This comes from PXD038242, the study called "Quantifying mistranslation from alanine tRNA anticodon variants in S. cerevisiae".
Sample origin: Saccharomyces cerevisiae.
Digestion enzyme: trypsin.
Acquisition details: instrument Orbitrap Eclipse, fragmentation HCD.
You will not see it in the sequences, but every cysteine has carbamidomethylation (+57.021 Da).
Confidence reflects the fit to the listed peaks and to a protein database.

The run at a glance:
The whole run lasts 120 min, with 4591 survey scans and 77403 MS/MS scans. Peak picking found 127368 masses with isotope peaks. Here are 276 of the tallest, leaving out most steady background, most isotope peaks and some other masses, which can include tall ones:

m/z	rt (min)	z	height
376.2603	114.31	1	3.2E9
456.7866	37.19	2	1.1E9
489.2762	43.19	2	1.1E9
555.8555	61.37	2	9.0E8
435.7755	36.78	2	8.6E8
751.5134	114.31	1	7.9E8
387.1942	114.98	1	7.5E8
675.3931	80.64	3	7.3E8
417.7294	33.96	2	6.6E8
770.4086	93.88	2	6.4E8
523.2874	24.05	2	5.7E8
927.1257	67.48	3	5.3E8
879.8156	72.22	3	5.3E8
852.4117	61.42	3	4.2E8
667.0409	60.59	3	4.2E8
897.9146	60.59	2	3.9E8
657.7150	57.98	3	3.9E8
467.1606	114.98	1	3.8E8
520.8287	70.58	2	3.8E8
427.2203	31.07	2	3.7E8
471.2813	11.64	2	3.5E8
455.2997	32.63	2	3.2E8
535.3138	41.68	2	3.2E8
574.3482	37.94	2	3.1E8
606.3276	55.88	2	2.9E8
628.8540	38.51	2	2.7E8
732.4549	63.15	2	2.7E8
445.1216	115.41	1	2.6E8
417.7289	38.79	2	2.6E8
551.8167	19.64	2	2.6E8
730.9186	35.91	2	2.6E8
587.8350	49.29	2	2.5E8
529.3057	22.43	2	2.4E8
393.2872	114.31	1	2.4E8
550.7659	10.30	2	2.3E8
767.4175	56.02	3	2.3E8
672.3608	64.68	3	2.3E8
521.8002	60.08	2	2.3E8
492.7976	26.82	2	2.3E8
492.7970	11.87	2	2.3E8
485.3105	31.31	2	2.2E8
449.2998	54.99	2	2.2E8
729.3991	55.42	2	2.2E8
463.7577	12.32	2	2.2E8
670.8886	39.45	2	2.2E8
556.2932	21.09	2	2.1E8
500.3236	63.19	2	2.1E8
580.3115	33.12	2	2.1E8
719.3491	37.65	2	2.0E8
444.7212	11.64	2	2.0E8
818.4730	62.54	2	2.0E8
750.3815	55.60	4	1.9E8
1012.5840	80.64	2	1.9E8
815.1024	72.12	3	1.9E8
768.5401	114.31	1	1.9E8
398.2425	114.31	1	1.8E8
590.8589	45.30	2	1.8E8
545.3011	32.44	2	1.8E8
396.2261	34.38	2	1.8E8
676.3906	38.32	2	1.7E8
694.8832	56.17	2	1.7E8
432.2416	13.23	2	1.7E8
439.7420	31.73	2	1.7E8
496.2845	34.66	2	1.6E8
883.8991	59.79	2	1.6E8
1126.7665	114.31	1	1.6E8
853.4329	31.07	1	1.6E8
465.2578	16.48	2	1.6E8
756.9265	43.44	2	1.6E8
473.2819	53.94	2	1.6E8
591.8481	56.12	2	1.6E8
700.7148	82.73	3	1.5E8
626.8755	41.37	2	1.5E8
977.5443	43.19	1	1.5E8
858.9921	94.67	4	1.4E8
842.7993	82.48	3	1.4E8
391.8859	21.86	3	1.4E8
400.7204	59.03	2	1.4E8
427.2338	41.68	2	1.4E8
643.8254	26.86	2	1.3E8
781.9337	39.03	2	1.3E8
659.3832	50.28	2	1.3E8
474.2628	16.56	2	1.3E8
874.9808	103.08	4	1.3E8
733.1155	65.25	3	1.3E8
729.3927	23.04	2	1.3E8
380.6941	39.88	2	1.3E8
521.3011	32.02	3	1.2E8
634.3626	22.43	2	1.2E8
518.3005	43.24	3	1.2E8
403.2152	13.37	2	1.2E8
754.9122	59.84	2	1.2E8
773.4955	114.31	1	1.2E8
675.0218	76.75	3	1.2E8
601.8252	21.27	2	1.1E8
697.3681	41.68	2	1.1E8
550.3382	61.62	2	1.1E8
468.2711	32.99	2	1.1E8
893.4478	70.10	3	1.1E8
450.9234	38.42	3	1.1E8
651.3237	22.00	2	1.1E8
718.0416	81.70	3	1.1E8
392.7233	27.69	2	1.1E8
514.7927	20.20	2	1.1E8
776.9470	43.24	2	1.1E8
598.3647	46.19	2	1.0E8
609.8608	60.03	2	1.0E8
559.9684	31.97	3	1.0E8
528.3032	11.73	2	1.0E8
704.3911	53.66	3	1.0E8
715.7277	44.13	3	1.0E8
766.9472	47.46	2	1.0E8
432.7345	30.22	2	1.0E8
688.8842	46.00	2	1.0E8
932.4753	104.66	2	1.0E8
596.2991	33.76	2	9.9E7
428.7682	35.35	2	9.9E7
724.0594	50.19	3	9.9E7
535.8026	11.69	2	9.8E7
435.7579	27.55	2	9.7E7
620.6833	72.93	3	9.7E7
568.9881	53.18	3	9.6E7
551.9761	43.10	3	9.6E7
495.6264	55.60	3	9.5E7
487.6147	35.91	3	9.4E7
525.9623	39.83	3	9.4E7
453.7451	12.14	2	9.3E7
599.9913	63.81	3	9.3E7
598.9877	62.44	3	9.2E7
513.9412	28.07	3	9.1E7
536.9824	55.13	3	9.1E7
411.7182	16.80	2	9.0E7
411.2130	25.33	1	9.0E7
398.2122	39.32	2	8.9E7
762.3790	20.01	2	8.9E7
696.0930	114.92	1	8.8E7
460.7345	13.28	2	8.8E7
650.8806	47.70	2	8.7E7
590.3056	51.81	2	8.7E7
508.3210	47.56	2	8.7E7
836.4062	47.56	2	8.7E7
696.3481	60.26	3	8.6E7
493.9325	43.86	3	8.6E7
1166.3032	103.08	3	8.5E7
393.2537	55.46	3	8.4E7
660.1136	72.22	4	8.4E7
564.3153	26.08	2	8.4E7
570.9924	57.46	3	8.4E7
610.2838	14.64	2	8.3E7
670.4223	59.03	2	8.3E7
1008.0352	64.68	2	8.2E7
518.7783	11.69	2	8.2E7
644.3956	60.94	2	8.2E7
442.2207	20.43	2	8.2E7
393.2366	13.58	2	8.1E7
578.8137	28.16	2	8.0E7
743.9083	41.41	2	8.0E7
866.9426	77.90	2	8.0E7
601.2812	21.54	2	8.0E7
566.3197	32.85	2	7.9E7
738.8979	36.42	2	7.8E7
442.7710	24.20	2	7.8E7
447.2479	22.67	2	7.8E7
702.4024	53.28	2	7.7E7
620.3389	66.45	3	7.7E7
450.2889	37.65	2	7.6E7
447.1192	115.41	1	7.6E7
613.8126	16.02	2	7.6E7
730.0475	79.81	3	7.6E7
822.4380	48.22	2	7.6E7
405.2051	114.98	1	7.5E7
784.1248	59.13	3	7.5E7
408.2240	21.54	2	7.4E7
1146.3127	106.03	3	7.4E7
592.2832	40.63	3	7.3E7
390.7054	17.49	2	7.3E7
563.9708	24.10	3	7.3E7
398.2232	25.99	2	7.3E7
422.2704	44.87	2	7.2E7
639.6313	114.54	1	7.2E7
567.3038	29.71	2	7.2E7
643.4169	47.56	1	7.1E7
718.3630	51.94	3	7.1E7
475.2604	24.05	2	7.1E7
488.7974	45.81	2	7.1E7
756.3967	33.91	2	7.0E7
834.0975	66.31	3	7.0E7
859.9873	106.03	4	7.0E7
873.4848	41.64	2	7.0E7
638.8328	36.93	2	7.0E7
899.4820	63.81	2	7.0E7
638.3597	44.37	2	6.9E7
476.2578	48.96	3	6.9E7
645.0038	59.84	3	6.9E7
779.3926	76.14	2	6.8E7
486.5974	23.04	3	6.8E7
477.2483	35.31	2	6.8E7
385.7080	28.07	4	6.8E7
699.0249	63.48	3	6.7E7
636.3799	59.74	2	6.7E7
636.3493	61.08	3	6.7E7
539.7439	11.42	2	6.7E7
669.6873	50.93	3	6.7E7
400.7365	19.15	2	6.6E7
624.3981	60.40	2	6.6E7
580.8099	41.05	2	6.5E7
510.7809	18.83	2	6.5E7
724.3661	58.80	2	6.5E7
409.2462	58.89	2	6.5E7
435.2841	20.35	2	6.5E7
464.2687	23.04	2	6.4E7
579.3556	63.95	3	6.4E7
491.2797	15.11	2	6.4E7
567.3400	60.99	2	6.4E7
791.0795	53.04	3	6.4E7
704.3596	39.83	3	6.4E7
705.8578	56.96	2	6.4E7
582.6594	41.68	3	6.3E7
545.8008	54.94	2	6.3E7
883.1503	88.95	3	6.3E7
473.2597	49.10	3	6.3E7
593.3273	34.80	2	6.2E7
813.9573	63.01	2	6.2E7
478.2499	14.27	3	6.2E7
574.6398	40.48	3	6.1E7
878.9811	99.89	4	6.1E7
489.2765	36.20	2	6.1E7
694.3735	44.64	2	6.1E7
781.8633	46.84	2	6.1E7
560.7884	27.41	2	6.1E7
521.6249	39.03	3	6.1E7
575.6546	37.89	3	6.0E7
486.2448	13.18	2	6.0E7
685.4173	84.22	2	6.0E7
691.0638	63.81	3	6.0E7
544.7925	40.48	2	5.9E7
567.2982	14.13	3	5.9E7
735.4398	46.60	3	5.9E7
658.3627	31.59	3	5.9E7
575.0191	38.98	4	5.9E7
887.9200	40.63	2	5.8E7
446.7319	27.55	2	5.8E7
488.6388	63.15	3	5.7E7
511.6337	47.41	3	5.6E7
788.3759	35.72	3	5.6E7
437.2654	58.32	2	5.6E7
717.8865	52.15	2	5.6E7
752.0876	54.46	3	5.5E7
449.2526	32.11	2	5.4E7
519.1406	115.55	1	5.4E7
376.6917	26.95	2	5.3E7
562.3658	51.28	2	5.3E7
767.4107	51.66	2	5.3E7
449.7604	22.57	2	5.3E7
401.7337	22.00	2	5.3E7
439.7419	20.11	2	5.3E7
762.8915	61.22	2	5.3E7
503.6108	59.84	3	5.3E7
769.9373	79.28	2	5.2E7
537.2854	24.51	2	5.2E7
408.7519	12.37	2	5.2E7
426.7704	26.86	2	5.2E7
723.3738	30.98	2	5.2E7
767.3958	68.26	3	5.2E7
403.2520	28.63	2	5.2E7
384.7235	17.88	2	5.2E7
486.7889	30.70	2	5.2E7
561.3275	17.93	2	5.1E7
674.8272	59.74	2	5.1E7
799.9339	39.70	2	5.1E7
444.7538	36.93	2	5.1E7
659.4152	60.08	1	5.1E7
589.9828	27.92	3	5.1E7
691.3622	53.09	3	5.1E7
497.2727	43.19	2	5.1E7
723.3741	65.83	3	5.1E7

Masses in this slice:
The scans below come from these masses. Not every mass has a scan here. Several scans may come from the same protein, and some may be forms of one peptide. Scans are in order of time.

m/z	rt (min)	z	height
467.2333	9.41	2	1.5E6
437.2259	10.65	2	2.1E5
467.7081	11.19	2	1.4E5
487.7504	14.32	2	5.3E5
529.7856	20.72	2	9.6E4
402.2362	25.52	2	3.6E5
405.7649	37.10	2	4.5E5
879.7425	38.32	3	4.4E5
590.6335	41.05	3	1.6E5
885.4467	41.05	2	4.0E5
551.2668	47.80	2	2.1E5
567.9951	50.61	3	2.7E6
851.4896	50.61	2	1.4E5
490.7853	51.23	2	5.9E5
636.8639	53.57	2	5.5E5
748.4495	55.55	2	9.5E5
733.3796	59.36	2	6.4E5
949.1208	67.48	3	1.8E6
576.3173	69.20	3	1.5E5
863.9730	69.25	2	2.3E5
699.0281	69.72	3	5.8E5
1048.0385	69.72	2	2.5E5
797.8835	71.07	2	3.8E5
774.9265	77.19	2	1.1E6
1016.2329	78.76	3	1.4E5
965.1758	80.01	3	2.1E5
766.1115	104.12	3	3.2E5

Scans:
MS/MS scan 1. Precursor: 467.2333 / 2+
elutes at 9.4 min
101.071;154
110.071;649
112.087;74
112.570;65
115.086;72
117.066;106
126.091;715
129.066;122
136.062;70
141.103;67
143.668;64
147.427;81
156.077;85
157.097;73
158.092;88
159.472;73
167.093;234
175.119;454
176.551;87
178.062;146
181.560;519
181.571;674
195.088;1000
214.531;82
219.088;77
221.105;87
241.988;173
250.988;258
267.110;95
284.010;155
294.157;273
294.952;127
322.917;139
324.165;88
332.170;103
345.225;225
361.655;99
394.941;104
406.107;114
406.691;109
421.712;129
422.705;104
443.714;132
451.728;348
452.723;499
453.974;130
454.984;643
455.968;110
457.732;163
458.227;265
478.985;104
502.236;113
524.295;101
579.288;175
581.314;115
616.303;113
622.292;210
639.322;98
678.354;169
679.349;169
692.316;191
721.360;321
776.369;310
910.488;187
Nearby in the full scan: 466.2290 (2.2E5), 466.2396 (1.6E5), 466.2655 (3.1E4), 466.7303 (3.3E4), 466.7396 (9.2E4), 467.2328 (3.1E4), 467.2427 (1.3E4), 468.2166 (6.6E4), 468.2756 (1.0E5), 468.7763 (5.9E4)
Annotation: no ion series assigned
Proposed peptide: no confident match

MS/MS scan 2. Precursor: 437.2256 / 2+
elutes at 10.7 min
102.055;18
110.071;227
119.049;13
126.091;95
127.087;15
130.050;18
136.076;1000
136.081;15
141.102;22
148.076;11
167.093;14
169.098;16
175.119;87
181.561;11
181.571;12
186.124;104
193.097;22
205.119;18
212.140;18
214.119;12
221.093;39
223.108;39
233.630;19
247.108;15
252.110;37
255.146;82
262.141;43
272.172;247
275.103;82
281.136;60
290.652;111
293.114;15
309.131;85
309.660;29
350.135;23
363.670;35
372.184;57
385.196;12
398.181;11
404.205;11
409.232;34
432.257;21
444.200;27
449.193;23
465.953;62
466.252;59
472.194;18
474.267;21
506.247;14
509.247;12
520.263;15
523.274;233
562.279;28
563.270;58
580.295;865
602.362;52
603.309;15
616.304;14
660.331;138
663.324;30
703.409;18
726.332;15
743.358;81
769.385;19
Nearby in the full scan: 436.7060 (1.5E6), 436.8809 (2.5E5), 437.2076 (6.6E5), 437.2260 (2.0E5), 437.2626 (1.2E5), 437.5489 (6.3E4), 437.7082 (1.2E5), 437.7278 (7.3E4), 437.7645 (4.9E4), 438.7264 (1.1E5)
Annotation: 272.172 -> y2, 660.331 -> y6, 186.124 -> a2, 175.119 -> y1, 255.146 -> y2-17, 474.267 -> y4, 102.055 -> imm E, 603.309 -> y5, 214.119 -> b2
Proposed peptide: NVGETTPR
ID confidence: secure
Protein: SAGA complex/transcription factor TFIID complex subunit TAF12 (TAF12, Q03761)

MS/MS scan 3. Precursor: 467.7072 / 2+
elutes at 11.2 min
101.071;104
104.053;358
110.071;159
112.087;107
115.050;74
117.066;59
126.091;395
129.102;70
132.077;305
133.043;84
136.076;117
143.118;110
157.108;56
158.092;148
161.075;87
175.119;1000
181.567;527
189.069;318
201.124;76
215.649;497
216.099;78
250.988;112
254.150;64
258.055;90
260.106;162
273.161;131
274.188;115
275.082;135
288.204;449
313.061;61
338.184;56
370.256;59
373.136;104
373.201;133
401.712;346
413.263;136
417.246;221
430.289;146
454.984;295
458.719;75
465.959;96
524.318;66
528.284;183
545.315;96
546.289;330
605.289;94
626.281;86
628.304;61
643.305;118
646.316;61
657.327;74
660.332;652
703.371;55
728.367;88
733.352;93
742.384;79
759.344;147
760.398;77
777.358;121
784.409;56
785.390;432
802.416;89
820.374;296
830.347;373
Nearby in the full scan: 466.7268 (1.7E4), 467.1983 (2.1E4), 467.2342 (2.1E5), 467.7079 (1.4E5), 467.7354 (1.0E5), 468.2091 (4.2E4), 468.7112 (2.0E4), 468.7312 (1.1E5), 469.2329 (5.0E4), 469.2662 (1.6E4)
Annotation: 175.119 -> y1, 660.332 -> y5, 288.204 -> y2, 546.289 -> y4, 417.246 -> y3, 528.284 -> y4-18, 158.092 -> y1-17, 275.082 -> b2, 643.305 -> y5-17, 112.087 -> imm R-17, 373.136 -> int NEE, 258.055 -> b2-17, 133.043 -> imm C(cam), 157.108 -> y1-18
Proposed peptide: NCNEELR
ID confidence: secure
Protein: Protein disulfide isomerase MPD2 (MPD2, Q99316)

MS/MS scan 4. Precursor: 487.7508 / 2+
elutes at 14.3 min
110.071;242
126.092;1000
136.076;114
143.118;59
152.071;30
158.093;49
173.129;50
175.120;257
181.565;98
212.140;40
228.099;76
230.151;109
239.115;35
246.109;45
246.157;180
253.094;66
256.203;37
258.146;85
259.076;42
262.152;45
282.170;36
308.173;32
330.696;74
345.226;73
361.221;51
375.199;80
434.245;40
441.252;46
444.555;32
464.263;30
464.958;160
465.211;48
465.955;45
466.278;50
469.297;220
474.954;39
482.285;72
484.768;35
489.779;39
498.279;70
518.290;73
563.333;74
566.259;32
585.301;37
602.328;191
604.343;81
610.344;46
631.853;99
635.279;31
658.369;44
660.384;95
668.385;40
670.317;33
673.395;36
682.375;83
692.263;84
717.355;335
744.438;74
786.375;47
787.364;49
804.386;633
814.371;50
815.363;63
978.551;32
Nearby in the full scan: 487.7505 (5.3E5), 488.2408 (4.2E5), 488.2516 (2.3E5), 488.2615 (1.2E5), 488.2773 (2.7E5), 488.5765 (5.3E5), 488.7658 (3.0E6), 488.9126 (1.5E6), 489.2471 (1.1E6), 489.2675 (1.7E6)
Annotation: 126.092 -> imm K(ac)-17, 804.386 -> y7, 717.355 -> y6, 175.120 -> y1, 602.328 -> y5, 246.157 -> y2, 230.151 -> a2, 258.146 -> b2, 375.199 -> y3, 143.118 -> a1, 158.093 -> y1-17, 787.364 -> y7-17, 786.375 -> y7-18, 585.301 -> y5-17
Proposed peptide: K(ac)SDNLEAR
ID confidence: probable
Protein: SAGA complex/transcription factor TFIID complex subunit TAF12 (TAF12, Q03761)

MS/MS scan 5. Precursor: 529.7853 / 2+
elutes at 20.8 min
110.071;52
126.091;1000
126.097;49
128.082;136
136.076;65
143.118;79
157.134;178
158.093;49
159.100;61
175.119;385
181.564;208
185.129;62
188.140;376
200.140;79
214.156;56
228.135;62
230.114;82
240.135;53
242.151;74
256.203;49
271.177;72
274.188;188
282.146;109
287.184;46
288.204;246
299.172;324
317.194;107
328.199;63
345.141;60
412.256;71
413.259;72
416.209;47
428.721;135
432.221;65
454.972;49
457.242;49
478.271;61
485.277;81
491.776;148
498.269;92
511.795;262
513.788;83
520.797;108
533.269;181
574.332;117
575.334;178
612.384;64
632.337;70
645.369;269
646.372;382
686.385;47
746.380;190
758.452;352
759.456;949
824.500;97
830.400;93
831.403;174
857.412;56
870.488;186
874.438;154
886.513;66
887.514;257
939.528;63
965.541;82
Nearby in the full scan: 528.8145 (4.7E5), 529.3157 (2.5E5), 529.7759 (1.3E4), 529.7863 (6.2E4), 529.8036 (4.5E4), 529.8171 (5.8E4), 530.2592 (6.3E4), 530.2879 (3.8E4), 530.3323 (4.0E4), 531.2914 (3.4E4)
Annotation: 175.119 -> y1, 746.380 -> y7, 533.269 -> y5, 157.134 -> a2, 874.438 -> y8, 428.721 -> y8-18^2, 317.194 -> y3, 632.337 -> y6, 432.221 -> y4, 185.129 -> b2, 857.412 -> y8-17, 158.093 -> y1-17
Proposed peptide: AIQNVTDAAR
ID confidence: secure
Protein: Transcription factor-like protein EUC1 (EUC1, Q04461)

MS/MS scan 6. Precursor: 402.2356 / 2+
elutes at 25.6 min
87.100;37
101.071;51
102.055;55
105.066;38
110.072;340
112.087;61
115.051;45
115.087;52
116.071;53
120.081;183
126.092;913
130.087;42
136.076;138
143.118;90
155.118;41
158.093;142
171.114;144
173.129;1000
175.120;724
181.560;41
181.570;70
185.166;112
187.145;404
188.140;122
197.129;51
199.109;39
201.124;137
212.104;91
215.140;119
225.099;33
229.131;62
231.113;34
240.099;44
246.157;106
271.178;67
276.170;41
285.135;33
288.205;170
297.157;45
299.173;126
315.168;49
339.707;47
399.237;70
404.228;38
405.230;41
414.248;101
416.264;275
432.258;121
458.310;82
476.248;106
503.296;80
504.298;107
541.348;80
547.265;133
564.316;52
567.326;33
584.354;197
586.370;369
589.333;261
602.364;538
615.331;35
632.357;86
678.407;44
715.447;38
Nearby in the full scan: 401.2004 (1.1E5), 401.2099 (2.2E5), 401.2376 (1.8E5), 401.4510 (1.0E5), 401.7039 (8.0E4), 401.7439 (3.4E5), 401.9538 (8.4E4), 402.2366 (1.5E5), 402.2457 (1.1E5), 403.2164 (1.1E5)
Annotation: 175.120 -> y1, 187.145 -> a2, 589.333 -> y5, 158.093 -> y1-17, 215.140 -> b2, 476.248 -> y4, 246.157 -> y2, 229.131 -> y2-17, 112.087 -> imm R-17, 102.055 -> imm E, 197.129 -> b2-18
Proposed peptide: TLLTEAR
ID confidence: probable
Protein: SAGA complex/transcription factor TFIID complex subunit TAF12 (TAF12, Q03761)

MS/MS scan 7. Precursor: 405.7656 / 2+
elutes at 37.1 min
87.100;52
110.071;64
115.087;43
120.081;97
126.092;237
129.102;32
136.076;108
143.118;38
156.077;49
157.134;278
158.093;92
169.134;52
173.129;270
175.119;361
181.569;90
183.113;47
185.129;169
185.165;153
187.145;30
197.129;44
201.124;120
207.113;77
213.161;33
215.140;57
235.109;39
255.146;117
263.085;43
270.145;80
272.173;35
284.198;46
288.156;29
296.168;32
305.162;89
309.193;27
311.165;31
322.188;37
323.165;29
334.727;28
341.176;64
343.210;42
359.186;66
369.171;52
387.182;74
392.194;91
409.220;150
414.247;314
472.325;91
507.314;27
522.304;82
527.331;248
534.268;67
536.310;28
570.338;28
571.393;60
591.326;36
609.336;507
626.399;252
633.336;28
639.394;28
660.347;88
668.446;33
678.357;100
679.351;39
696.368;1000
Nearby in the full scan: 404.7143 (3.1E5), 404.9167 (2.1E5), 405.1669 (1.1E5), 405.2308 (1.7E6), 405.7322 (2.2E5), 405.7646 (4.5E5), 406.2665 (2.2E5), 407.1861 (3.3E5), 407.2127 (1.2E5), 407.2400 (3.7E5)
Annotation: 175.119 -> y1, 414.247 -> y4, 157.134 -> a2, 626.399 -> y6, 527.331 -> y5, 185.129 -> b2, 255.146 -> y2-17, 158.093 -> y1-17, 284.198 -> b3, 343.210 -> y3, 272.173 -> y2
Proposed peptide: AIVIAAPR
ID confidence: secure
Protein: Uncharacterized protein TRE1 (TRE1, Q08919)

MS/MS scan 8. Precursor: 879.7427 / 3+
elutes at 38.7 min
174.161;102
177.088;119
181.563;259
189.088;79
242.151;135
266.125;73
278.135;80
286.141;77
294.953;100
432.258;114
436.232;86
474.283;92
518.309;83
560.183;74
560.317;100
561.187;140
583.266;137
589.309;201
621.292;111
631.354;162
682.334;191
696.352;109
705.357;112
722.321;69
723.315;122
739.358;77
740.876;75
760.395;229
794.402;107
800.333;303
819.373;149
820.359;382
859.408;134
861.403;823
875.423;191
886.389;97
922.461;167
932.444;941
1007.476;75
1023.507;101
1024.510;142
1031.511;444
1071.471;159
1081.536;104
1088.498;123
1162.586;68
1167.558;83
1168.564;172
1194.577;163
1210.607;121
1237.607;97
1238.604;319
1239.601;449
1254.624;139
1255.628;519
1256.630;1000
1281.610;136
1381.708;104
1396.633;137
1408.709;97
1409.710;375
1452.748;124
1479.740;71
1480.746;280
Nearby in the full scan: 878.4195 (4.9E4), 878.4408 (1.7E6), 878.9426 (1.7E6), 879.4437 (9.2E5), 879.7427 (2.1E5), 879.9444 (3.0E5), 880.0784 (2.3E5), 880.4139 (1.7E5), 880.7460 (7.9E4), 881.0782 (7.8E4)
Annotation: no ion series assigned
Proposed peptide: unassigned

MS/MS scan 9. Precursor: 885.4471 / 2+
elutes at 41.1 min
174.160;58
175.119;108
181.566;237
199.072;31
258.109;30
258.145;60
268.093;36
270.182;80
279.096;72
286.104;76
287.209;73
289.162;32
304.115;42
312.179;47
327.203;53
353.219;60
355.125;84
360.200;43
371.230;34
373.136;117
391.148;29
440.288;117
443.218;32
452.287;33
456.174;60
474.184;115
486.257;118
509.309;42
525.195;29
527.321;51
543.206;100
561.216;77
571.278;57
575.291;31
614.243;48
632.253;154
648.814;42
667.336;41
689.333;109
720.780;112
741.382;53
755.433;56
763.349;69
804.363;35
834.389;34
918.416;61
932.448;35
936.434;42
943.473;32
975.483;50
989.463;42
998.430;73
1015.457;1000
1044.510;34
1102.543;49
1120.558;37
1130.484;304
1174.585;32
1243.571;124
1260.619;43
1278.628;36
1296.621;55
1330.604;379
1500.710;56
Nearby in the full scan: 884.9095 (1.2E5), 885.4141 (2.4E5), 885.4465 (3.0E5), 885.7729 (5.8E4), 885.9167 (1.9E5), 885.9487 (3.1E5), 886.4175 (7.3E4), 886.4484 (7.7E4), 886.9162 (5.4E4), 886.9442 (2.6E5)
Annotation: 1015.457 -> y9, 1330.604 -> y12, 1130.484 -> y10, 1243.571 -> y11, 486.257 -> int K(ac)SLD, 440.288 -> b4, 689.333 -> y6, 175.119 -> y1, 270.182 -> b3, 998.430 -> y9-17, 258.145 -> int K(ac)S, 353.219 -> int K(ac)SL-18, 1500.710 -> y13, 755.433 -> b7, 327.203 -> int GVK(ac), 527.321 -> b5, 360.200 -> y3, 509.309 -> b5-18, 804.363 -> y7, 371.230 -> int K(ac)SL, 289.162 -> y2, 575.291 -> y5
Proposed peptide: LGVK(ac)SLDPNDNNTANR
ID confidence: secure
Protein: Ubiquitin-conjugating enzyme E2 1 (UBC1, P21734)

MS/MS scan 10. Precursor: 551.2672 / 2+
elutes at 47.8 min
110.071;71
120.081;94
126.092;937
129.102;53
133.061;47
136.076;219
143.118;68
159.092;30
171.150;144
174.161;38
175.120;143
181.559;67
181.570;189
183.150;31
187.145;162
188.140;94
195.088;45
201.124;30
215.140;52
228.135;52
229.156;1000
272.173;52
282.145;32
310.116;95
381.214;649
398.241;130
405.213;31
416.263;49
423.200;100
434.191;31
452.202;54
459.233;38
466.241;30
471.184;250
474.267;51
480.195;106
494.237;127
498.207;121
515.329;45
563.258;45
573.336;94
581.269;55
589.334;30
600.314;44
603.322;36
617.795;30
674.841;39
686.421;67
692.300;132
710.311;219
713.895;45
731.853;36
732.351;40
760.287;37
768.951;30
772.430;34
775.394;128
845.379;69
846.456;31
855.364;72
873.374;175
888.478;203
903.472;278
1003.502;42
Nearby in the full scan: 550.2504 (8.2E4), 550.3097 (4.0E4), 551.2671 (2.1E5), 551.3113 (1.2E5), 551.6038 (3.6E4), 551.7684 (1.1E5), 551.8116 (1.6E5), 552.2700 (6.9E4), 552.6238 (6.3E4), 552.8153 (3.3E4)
Annotation: 229.156 -> y2, 710.311 -> b7, 136.076 -> imm Y, 873.374 -> b8, 692.300 -> b7-18, 494.237 -> b5, 423.200 -> b4, 310.116 -> b3, 855.364 -> b8-18, 110.071 -> imm H, 845.379 -> a8, 581.269 -> b6, 195.088 -> b2, 563.258 -> b6-18, 466.241 -> a5
Proposed peptide: GHDLASEYPL
ID confidence: secure
Protein: Cystine transporter (ERS1, P17261)
Apparently also in the isolation window: TIIGEIATER, 2+, precursor 551.81. Ions: 175.120 -> y1, 215.140 -> b2, 405.213 -> y3, 589.334 -> y5, 775.394 -> y7, 888.478 -> y8

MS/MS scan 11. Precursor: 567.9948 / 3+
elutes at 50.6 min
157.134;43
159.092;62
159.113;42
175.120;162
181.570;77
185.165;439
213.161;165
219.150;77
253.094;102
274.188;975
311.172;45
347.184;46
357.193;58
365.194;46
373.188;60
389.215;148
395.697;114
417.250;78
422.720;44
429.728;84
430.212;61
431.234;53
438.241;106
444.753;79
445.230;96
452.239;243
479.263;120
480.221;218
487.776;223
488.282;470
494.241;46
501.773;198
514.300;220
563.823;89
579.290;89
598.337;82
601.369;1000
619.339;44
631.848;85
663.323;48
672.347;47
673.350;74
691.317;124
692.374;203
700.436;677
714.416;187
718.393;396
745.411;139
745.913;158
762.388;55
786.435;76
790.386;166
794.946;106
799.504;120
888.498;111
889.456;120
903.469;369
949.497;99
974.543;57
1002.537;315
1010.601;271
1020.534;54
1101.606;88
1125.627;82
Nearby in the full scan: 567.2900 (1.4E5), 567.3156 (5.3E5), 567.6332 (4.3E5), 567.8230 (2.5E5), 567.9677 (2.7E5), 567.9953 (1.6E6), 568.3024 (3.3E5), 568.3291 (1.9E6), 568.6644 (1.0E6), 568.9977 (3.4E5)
Annotation: 601.369 -> y5, 274.188 -> y2, 700.436 -> y6, 488.282 -> y4, 185.165 -> a2, 903.469 -> b8, 1002.537 -> b9, 1010.601 -> y9, 452.239 -> b8^2, 480.221 -> int GK(ac)HD, 692.374 -> b6, 501.773 -> b9^2, 213.161 -> b2, 175.120 -> y1, 745.913 -> y13^2 M+1, 389.215 -> y3, 745.411 -> y13^2, 799.504 -> y7, 794.946 -> y14^2, 253.094 -> int HD, 1101.606 -> b10, 631.848 -> y11^2, 1125.627 -> y10, 786.435 -> y14-17^2, 974.543 -> a9, 365.194 -> int GK(ac)H, 311.172 -> int PNV
Proposed peptide: IVGK(ac)HDPNVVLVDVR
ID confidence: secure
Protein: Thiosulfate:glutathione sulfurtransferase (RDL1, Q12305)

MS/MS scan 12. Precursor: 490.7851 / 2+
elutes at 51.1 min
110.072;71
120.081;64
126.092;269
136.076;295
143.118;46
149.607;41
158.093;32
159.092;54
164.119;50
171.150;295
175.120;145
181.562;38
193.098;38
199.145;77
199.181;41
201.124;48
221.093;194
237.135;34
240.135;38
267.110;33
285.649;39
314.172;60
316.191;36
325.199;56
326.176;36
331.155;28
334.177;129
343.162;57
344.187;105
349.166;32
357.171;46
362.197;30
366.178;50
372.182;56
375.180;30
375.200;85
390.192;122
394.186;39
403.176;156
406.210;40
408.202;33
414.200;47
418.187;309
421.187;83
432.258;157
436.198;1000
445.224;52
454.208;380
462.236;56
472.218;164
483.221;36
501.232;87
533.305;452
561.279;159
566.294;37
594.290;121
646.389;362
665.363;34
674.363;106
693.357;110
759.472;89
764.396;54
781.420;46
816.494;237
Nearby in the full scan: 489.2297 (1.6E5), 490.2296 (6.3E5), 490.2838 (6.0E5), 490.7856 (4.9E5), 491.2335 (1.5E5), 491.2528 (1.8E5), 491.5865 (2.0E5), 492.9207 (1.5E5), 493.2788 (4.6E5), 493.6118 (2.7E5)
Annotation: no ion series assigned
Proposed peptide: not identified

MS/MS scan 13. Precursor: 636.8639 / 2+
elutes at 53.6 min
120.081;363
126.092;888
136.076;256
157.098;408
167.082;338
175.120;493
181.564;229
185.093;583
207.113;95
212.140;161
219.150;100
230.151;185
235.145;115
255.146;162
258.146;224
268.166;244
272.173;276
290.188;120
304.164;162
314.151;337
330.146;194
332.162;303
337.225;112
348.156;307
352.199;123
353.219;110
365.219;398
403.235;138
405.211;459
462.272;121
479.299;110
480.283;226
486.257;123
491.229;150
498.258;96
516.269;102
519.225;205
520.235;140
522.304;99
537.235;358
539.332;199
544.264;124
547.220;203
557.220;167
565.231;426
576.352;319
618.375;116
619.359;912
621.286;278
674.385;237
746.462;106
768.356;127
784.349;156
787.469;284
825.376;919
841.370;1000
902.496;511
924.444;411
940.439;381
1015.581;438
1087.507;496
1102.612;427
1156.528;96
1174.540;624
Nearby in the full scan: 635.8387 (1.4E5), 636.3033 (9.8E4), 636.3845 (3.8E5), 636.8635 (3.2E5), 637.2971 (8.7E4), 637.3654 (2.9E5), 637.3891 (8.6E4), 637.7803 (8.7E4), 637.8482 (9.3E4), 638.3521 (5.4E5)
Annotation: 126.092 -> imm K(ac)-17, 902.496 -> y7, 175.120 -> y1, 1015.581 -> y8, 1102.612 -> y9, 787.469 -> y6, 674.385 -> y5, 258.146 -> b2, 230.151 -> a2, 304.164 -> y2, 486.257 -> b4, 353.219 -> b3-18
Proposed peptide: K(ac)SIDLSK(ac)IER
ID confidence: probable
Protein: Uncharacterized protein TRE1 (TRE1, Q08919)

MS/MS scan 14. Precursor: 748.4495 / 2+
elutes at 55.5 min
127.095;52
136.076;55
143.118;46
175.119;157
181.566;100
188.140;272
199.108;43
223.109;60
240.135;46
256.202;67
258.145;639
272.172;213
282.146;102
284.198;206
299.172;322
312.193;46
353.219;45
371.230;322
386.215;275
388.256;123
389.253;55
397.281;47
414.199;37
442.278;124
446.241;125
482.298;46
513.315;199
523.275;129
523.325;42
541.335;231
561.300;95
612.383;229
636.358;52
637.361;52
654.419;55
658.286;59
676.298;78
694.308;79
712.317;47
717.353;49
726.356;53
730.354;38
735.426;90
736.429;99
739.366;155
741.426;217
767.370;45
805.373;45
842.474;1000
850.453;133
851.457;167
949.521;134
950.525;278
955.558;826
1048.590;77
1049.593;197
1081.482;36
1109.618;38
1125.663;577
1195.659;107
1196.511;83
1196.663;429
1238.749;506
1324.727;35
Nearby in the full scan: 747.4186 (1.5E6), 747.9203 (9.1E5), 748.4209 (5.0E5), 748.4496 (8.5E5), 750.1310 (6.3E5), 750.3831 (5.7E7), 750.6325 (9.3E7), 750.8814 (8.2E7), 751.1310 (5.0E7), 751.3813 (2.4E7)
Annotation: 842.474 -> y7, 955.558 -> y8, 258.145 -> b2, 1125.663 -> y9, 1238.749 -> y10, 371.230 -> b3, 541.335 -> b4, 612.383 -> y5, 741.426 -> y6, 272.172 -> y2, 284.198 -> int K(ac)L, 513.315 -> y4, 175.119 -> y1, 442.278 -> y3, 256.202 -> int K(ac)L-28, 654.419 -> b5, 397.281 -> int LK(ac)I, 240.135 -> b2-18, 143.118 -> imm K(ac), 353.219 -> b3-18, 523.325 -> b4-18
Proposed peptide: SK(ac)LK(ac)ITEVAK(ac)PR
ID confidence: probable
Protein: Mitochondrial inner membrane protein OXA1 (OXA1, P39952)

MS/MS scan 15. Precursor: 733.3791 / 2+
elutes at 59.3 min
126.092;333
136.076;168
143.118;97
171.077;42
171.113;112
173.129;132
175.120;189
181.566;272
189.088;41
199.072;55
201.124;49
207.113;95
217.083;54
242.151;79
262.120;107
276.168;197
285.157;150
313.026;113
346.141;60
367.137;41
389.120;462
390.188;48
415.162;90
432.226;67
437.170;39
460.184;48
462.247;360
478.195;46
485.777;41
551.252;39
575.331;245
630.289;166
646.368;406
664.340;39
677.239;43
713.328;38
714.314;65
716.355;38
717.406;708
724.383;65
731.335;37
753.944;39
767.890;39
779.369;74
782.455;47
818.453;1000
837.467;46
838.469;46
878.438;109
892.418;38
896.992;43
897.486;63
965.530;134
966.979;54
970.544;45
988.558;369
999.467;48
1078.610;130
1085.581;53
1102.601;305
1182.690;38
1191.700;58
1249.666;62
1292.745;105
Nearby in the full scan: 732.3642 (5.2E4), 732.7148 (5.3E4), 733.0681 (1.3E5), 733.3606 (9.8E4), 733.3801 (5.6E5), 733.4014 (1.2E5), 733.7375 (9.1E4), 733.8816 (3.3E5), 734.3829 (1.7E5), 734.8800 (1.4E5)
Annotation: 818.453 -> y7, 717.406 -> y6, 646.368 -> y5, 988.558 -> y8, 462.247 -> y3, 126.092 -> imm K(ac)-17, 1102.601 -> y9, 575.331 -> y4, 276.168 -> y2, 175.120 -> y1, 630.289 -> b5-18, 285.157 -> int NK(ac), 262.120 -> int FN, 143.118 -> imm K(ac), 432.226 -> int FNK(ac), 1249.666 -> y10, 346.141 -> b3-18, 199.072 -> b2-18, 217.083 -> b2, 1085.581 -> y9-17, 460.184 -> b4-18, 478.195 -> b4, 970.544 -> y8-18, 189.088 -> a2, 485.777 -> y8-18^2, 731.335 -> b6-18
Proposed peptide: ESFNK(ac)TAALWTR
ID confidence: secure
Protein: Ubiquitin-conjugating enzyme E2 1 (UBC1, P21734)

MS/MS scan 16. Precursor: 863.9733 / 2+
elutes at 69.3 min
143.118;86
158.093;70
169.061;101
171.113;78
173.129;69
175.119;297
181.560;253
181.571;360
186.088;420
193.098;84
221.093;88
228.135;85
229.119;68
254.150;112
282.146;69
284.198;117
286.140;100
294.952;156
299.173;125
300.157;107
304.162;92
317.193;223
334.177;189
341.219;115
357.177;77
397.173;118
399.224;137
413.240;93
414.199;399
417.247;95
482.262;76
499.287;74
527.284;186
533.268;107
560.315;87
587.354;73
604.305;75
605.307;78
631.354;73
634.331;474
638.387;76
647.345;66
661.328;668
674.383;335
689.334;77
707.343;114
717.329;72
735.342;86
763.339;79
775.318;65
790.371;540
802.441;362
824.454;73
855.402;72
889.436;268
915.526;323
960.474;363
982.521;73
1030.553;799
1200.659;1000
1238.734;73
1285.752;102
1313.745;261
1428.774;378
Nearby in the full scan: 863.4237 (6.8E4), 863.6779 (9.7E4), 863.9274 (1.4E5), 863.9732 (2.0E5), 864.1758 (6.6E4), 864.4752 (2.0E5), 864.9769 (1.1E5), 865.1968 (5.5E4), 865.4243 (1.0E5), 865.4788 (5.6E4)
Annotation: 1200.659 -> y9, 1030.553 -> y8, 186.088 -> b2, 414.199 -> b4, 1428.774 -> y11, 802.441 -> y6, 674.383 -> y5, 915.526 -> y7, 175.119 -> y1, 1313.745 -> y10, 527.284 -> b5, 399.224 -> int DIK(ac), 299.173 -> b3, 397.173 -> b4-17, 284.198 -> int IK(ac), 169.061 -> b2-17, 286.140 -> int K(ac)D, 417.247 -> y3, 413.240 -> int K(ac)IE, 304.162 -> y2, 143.118 -> imm K(ac), 228.135 -> int NL, 357.177 -> int DIQ, 499.287 -> a5, 587.354 -> y4, 158.093 -> a2, 282.146 -> b3-17, 229.119 -> int LD, 647.345 -> b11-17^2
Proposed peptide: ANLDIK(ac)DIQSK(ac)IER
ID confidence: probable
Protein: Octanoyltransferase, mitochondrial (LIP2, Q06005)

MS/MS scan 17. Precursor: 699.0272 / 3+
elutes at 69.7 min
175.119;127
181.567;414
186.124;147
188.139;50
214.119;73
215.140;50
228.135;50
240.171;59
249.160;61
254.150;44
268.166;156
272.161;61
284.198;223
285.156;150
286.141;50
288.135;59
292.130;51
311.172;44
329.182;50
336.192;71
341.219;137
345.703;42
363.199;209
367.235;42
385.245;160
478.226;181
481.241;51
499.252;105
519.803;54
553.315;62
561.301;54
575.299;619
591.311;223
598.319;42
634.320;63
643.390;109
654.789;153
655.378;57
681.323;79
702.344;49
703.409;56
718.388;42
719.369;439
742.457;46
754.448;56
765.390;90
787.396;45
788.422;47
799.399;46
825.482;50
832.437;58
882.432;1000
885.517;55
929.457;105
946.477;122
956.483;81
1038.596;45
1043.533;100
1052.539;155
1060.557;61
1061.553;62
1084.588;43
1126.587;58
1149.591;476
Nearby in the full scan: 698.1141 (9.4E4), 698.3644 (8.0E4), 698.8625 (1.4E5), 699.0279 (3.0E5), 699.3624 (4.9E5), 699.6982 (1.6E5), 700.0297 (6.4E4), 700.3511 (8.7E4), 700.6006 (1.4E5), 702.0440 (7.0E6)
Annotation: 882.432 -> y7, 575.299 -> y9^2, 1149.591 -> y9, 719.369 -> y6, 284.198 -> b2, 591.311 -> y5, 363.199 -> y3, 478.226 -> y4, 385.245 -> b3, 268.166 -> int PK(ac), 1052.539 -> y8, 175.119 -> y1, 946.477 -> b7, 929.457 -> b7-17, 1043.533 -> b8, 553.315 -> b4-18, 272.161 -> int K(ac)T, 240.171 -> int PK(ac)-28, 288.135 -> int TW, 832.437 -> b6, 292.130 -> int YQ, 702.344 -> y6-17, 787.396 -> int PK(ac)YQLD, 254.150 -> int K(ac)T-18, 367.235 -> b3-18, 718.388 -> b5, 598.319 -> b9-18^2
Proposed peptide: IK(ac)TWFNNPK(ac)YQLDTSR
ID confidence: probable
Protein: Protein disulfide isomerase MPD2 (MPD2, Q99316)

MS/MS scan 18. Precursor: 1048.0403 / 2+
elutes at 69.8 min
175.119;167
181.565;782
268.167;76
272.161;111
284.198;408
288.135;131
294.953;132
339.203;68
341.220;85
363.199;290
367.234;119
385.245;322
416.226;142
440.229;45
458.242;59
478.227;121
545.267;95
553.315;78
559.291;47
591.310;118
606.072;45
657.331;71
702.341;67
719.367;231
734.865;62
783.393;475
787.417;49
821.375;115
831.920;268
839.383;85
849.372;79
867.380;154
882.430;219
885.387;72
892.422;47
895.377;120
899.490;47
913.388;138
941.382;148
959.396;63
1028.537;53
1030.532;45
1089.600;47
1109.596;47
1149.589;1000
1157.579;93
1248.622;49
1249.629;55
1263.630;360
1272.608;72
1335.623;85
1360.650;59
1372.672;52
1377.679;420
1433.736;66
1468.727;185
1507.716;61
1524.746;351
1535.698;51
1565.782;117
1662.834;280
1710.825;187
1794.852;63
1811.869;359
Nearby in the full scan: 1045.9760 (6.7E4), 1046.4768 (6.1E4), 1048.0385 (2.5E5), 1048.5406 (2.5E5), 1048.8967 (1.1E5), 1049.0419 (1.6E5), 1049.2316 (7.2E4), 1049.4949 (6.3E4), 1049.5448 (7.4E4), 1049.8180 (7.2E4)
Same neutral mass as scan 17, at another charge and at about the same time. Recurring here: that scan's b3, y1, y3, y4, y5, y6, y7 and y9.
Annotation: 1149.589 -> y9, 1377.679 -> y11, 284.198 -> b2, 1263.630 -> y10, 1811.869 -> y14, 1524.746 -> y12, 385.245 -> b3, 363.199 -> y3, 719.367 -> y6, 882.430 -> y7, 1710.825 -> y13, 175.119 -> y1, 288.135 -> int TW, 478.227 -> y4, 367.234 -> b3-18, 591.310 -> y5, 272.161 -> int K(ac)T, 553.315 -> b4-18, 268.167 -> int PK(ac), 702.341 -> y6-17, 1794.852 -> y14-17, 1507.716 -> y12-17, 458.242 -> int K(ac)TW, 1360.650 -> y11-17, 559.291 -> int PK(ac)YQ, 440.229 -> int K(ac)TW-18
Proposed peptide: IK(ac)TWFNNPK(ac)YQLDTSR
ID confidence: probable
Protein: Protein disulfide isomerase MPD2 (MPD2, Q99316)

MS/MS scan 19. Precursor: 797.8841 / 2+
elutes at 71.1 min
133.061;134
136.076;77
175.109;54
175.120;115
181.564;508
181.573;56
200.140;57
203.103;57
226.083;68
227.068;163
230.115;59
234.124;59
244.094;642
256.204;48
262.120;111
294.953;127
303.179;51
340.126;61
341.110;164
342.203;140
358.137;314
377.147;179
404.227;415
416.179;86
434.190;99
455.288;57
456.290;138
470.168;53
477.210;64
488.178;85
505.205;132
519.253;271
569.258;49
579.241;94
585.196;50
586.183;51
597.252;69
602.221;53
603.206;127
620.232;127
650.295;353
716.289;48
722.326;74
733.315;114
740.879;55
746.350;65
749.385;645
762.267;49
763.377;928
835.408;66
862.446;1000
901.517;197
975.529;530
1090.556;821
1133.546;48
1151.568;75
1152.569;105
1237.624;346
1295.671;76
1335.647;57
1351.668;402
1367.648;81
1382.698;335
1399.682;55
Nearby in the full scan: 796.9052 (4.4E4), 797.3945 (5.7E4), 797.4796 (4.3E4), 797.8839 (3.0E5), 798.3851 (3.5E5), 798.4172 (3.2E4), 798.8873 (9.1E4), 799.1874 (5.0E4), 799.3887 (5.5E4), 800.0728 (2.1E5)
Annotation: 862.446 -> y8, 763.377 -> y7, 1090.556 -> y10, 244.094 -> b2, 975.529 -> y9, 404.227 -> y4, 1351.668 -> y12, 650.295 -> y6, 1237.624 -> y11, 358.137 -> b3, 519.253 -> y5, 377.147 -> int NFD, 341.110 -> b3-17, 227.068 -> b2-17, 505.205 -> b4, 603.206 -> b5-17, 620.232 -> b5, 175.120 -> y1, 733.315 -> b6, 262.120 -> int NF, 488.178 -> b4-17, 226.083 -> b2-18, 746.350 -> y7-17, 477.210 -> a4, 340.126 -> b3-18, 230.115 -> int TAG, 234.124 -> int NF-28, 602.221 -> b5-18, 303.179 -> y3, 716.289 -> b6-17
Proposed peptide: DQNFDIVLMDTAGR
ID confidence: secure
Protein: Signal recognition particle receptor subunit alpha homolog (SRP101, P32916)

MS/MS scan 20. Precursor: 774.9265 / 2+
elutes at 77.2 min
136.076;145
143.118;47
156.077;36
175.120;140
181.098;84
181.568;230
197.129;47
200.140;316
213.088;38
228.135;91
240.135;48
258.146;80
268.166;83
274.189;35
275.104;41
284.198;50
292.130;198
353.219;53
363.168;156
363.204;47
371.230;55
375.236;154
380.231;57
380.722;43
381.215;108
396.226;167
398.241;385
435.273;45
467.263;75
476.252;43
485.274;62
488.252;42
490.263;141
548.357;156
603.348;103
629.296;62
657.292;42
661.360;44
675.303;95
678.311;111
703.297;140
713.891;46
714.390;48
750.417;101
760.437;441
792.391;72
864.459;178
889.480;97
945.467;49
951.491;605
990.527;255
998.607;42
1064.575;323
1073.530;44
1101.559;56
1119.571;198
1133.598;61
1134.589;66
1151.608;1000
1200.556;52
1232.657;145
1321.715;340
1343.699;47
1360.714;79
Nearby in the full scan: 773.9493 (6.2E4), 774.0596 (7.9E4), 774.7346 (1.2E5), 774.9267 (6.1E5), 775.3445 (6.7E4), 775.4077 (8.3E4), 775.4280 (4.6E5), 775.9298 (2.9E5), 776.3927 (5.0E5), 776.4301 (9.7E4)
Annotation: 1151.608 -> y10, 951.491 -> y8, 398.241 -> b3, 1321.715 -> y11, 1064.575 -> y9, 200.140 -> a2, 864.459 -> y7, 375.236 -> y3, 490.263 -> y4, 175.120 -> y1, 381.215 -> b3-17, 603.348 -> y5, 750.417 -> y6, 228.135 -> b2, 258.146 -> int K(ac)S, 467.263 -> b4-18, 1134.589 -> y10-17, 485.274 -> b4, 1133.598 -> y10-18, 380.231 -> b3-18, 371.230 -> int LK(ac)S, 353.219 -> int LK(ac)S-18, 284.198 -> int LK(ac), 240.135 -> int K(ac)S-18, 143.118 -> imm K(ac), 661.360 -> y11^2, 476.252 -> y8^2, 274.189 -> y2
Proposed peptide: NLK(ac)SLSNFIDTVR
ID confidence: secure
Protein: Protein disulfide isomerase MPD2 (MPD2, Q99316)

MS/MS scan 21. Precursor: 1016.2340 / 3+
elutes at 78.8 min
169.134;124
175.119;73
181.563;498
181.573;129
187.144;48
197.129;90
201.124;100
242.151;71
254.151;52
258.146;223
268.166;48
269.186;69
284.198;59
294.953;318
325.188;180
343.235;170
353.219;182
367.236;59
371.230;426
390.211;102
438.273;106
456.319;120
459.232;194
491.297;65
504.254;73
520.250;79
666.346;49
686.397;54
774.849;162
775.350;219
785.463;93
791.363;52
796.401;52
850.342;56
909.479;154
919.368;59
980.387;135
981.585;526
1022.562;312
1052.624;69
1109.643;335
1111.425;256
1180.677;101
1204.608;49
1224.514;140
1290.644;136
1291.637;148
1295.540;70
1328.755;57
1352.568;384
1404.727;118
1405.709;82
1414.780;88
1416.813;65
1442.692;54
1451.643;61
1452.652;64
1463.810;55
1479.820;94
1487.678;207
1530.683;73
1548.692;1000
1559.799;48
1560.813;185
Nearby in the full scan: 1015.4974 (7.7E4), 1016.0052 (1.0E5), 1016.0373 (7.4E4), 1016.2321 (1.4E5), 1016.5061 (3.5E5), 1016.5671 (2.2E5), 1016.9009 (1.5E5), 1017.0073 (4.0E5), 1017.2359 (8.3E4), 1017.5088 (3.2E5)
Annotation: no ion series assigned
Proposed peptide: not identified

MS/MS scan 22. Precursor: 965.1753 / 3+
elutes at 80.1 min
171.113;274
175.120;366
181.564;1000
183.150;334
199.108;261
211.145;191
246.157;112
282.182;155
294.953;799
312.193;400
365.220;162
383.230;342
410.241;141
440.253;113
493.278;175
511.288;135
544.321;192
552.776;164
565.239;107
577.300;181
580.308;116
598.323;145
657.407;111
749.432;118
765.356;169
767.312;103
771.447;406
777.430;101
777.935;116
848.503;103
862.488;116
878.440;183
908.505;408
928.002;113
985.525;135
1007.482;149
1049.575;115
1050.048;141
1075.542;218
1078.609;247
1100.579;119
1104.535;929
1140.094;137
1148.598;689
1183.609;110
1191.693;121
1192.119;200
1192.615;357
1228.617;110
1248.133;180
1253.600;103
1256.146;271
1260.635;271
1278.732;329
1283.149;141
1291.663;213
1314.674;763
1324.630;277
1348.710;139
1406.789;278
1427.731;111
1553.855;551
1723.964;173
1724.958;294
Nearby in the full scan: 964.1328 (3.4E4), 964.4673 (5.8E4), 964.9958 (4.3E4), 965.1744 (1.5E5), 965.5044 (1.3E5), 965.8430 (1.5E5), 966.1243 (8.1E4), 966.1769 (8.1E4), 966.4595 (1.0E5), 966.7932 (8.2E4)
Annotation: 1148.598 -> y19^2, 1553.855 -> y12, 908.505 -> y7, 771.447 -> y6, 312.193 -> b3, 175.120 -> y1, 1192.615 -> y20^2 M+1, 383.230 -> b4, 183.150 -> int PI-28, 1278.732 -> y10, 1724.958 -> y14 M+1, 1406.789 -> y11, 171.113 -> a2, 1256.146 -> y22^2, 199.108 -> b2, 1078.609 -> y8, 1291.663 -> y23^2, 1192.119 -> y20^2, 544.321 -> y4, 211.145 -> int PI, 493.278 -> b6-18, 1723.964 -> y14, 365.220 -> b4-18, 282.182 -> int PIA, 598.323 -> b7, 410.241 -> int PIAGA, 1283.149 -> y23-17^2, 1140.094 -> y19-17^2, 511.288 -> b6, 1191.693 -> y9, 862.488 -> y14^2, 580.308 -> b7-18, 777.935 -> y12^2 M+1, 440.253 -> b5, 928.002 -> y15^2, 246.157 -> y2, 657.407 -> y5, 1183.609 -> y20-17^2, 777.430 -> y12^2
Proposed peptide: TPIAGASPTENMGIFQSLK(ac)HNIQK(ac)AR
ID confidence: probable
Protein: Mitochondrial inner membrane protein OXA1 (OXA1, P39952)

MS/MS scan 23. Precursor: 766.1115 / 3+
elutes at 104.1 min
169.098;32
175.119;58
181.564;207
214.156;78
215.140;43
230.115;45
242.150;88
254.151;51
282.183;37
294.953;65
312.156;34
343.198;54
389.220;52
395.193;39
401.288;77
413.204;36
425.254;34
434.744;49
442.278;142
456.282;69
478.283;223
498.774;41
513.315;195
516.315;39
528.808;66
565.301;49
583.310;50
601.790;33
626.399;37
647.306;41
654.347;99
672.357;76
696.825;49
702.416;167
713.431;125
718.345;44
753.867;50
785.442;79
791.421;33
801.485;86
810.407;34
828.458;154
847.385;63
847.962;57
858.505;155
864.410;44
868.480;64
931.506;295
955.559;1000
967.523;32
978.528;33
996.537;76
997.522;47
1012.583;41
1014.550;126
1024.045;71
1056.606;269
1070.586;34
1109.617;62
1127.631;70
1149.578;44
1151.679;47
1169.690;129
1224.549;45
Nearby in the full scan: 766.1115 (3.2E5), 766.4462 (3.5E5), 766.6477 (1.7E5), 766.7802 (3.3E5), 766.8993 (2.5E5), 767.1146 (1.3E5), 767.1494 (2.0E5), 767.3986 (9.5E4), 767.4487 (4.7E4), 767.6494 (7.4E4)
Annotation: 955.559 -> y9, 1056.606 -> y10, 478.283 -> y9^2, 702.416 -> y6, 858.505 -> y8, 1169.690 -> y11, 1014.550 -> b9, 654.347 -> b6-18, 242.150 -> int K(ac)A, 801.485 -> y7, 785.442 -> b7, 214.156 -> int K(ac)A-28, 401.288 -> y3, 996.537 -> b9-18, 672.357 -> b6, 1127.631 -> b10, 456.282 -> int LTK(ac)A, 528.808 -> y10^2, 868.480 -> b8-18, 1109.617 -> b10-18, 175.119 -> y1, 343.198 -> y6-17^2, 254.151 -> int PGV, 583.310 -> b5-18, 434.744 -> b8-18^2, 1151.679 -> y11-18, 997.522 -> b9-17, 230.115 -> int TQ, 215.140 -> int LT, 498.774 -> b9-18^2, 516.315 -> y4, 413.204 -> b4-18, 312.156 -> b3-18
Proposed peptide: ESLTK(ac)ALTQILTPGVSVDLLR
ID confidence: secure
Protein: Signal recognition particle receptor subunit alpha homolog (SRP101, P32916)

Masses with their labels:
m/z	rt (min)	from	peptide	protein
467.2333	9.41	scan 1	unknown	-
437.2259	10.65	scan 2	NVGETTPR	TAF12
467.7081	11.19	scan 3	NCNEELR	MPD2
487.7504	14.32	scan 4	K(ac)SDNLEAR	TAF12
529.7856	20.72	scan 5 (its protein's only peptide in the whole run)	AIQNVTDAAR	EUC1 (rests on one peptide)
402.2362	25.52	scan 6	TLLTEAR	TAF12
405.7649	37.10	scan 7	AIVIAAPR	TRE1
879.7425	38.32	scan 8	unknown	-
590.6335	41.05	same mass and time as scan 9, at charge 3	LGVK(ac)SLDPNDNNTANR	UBC1
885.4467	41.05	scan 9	LGVK(ac)SLDPNDNNTANR	UBC1
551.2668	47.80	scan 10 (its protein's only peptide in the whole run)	GHDLASEYPL	ERS1 (rests on one peptide)
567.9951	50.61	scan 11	IVGK(ac)HDPNVVLVDVR	RDL1
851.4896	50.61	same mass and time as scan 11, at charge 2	IVGK(ac)HDPNVVLVDVR	RDL1
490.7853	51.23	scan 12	unknown	-
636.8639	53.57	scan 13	K(ac)SIDLSK(ac)IER	TRE1
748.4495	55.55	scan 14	SK(ac)LK(ac)ITEVAK(ac)PR	OXA1
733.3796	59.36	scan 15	ESFNK(ac)TAALWTR	UBC1
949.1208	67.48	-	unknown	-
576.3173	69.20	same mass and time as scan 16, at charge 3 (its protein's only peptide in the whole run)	ANLDIK(ac)DIQSK(ac)IER	LIP2 (rests on one peptide)
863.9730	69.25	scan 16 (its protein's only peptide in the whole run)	ANLDIK(ac)DIQSK(ac)IER	LIP2 (rests on one peptide)
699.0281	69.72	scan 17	IK(ac)TWFNNPK(ac)YQLDTSR	MPD2
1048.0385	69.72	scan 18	IK(ac)TWFNNPK(ac)YQLDTSR	MPD2
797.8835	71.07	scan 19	DQNFDIVLMDTAGR	SRP101
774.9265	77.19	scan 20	NLK(ac)SLSNFIDTVR	MPD2
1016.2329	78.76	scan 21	unknown	-
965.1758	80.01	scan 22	TPIAGASPTENMGIFQSLK(ac)HNIQK(ac)AR	OXA1
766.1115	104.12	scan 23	ESLTK(ac)ALTQILTPGVSVDLLR	SRP101

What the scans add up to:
- Scans 2, 4 and 6: 3 peptides of SAGA complex/transcription factor TFIID complex subunit TAF12 (TAF12, Q03761). These scans cover residues 47-61 and 469-476 of its 539 residues.
- Scans 3, 17, 18 and 20: 3 peptides of Protein disulfide isomerase MPD2 (MPD2, Q99316). These scans cover residues 138-153, 162-174 and 192-198 of its 277 residues.
- Scans 7 and 13: 2 peptides of Uncharacterized protein TRE1 (TRE1, Q08919). These scans cover residues 154-163 and 420-427 of its 783 residues.
- Scans 9 and 15: 2 peptides of Ubiquitin-conjugating enzyme E2 1 (UBC1, P21734). These scans cover residues 135-146 and 193-208 of its 215 residues.
- Scans 14 and 22: 2 peptides of Mitochondrial inner membrane protein OXA1 (OXA1, P39952). These scans cover residues 323-360 of its 402 residues.
- Scans 19 and 23: 2 peptides of Signal recognition particle receptor subunit alpha homolog (SRP101, P32916). These scans cover residues 360-380 and 501-514 of its 621 residues.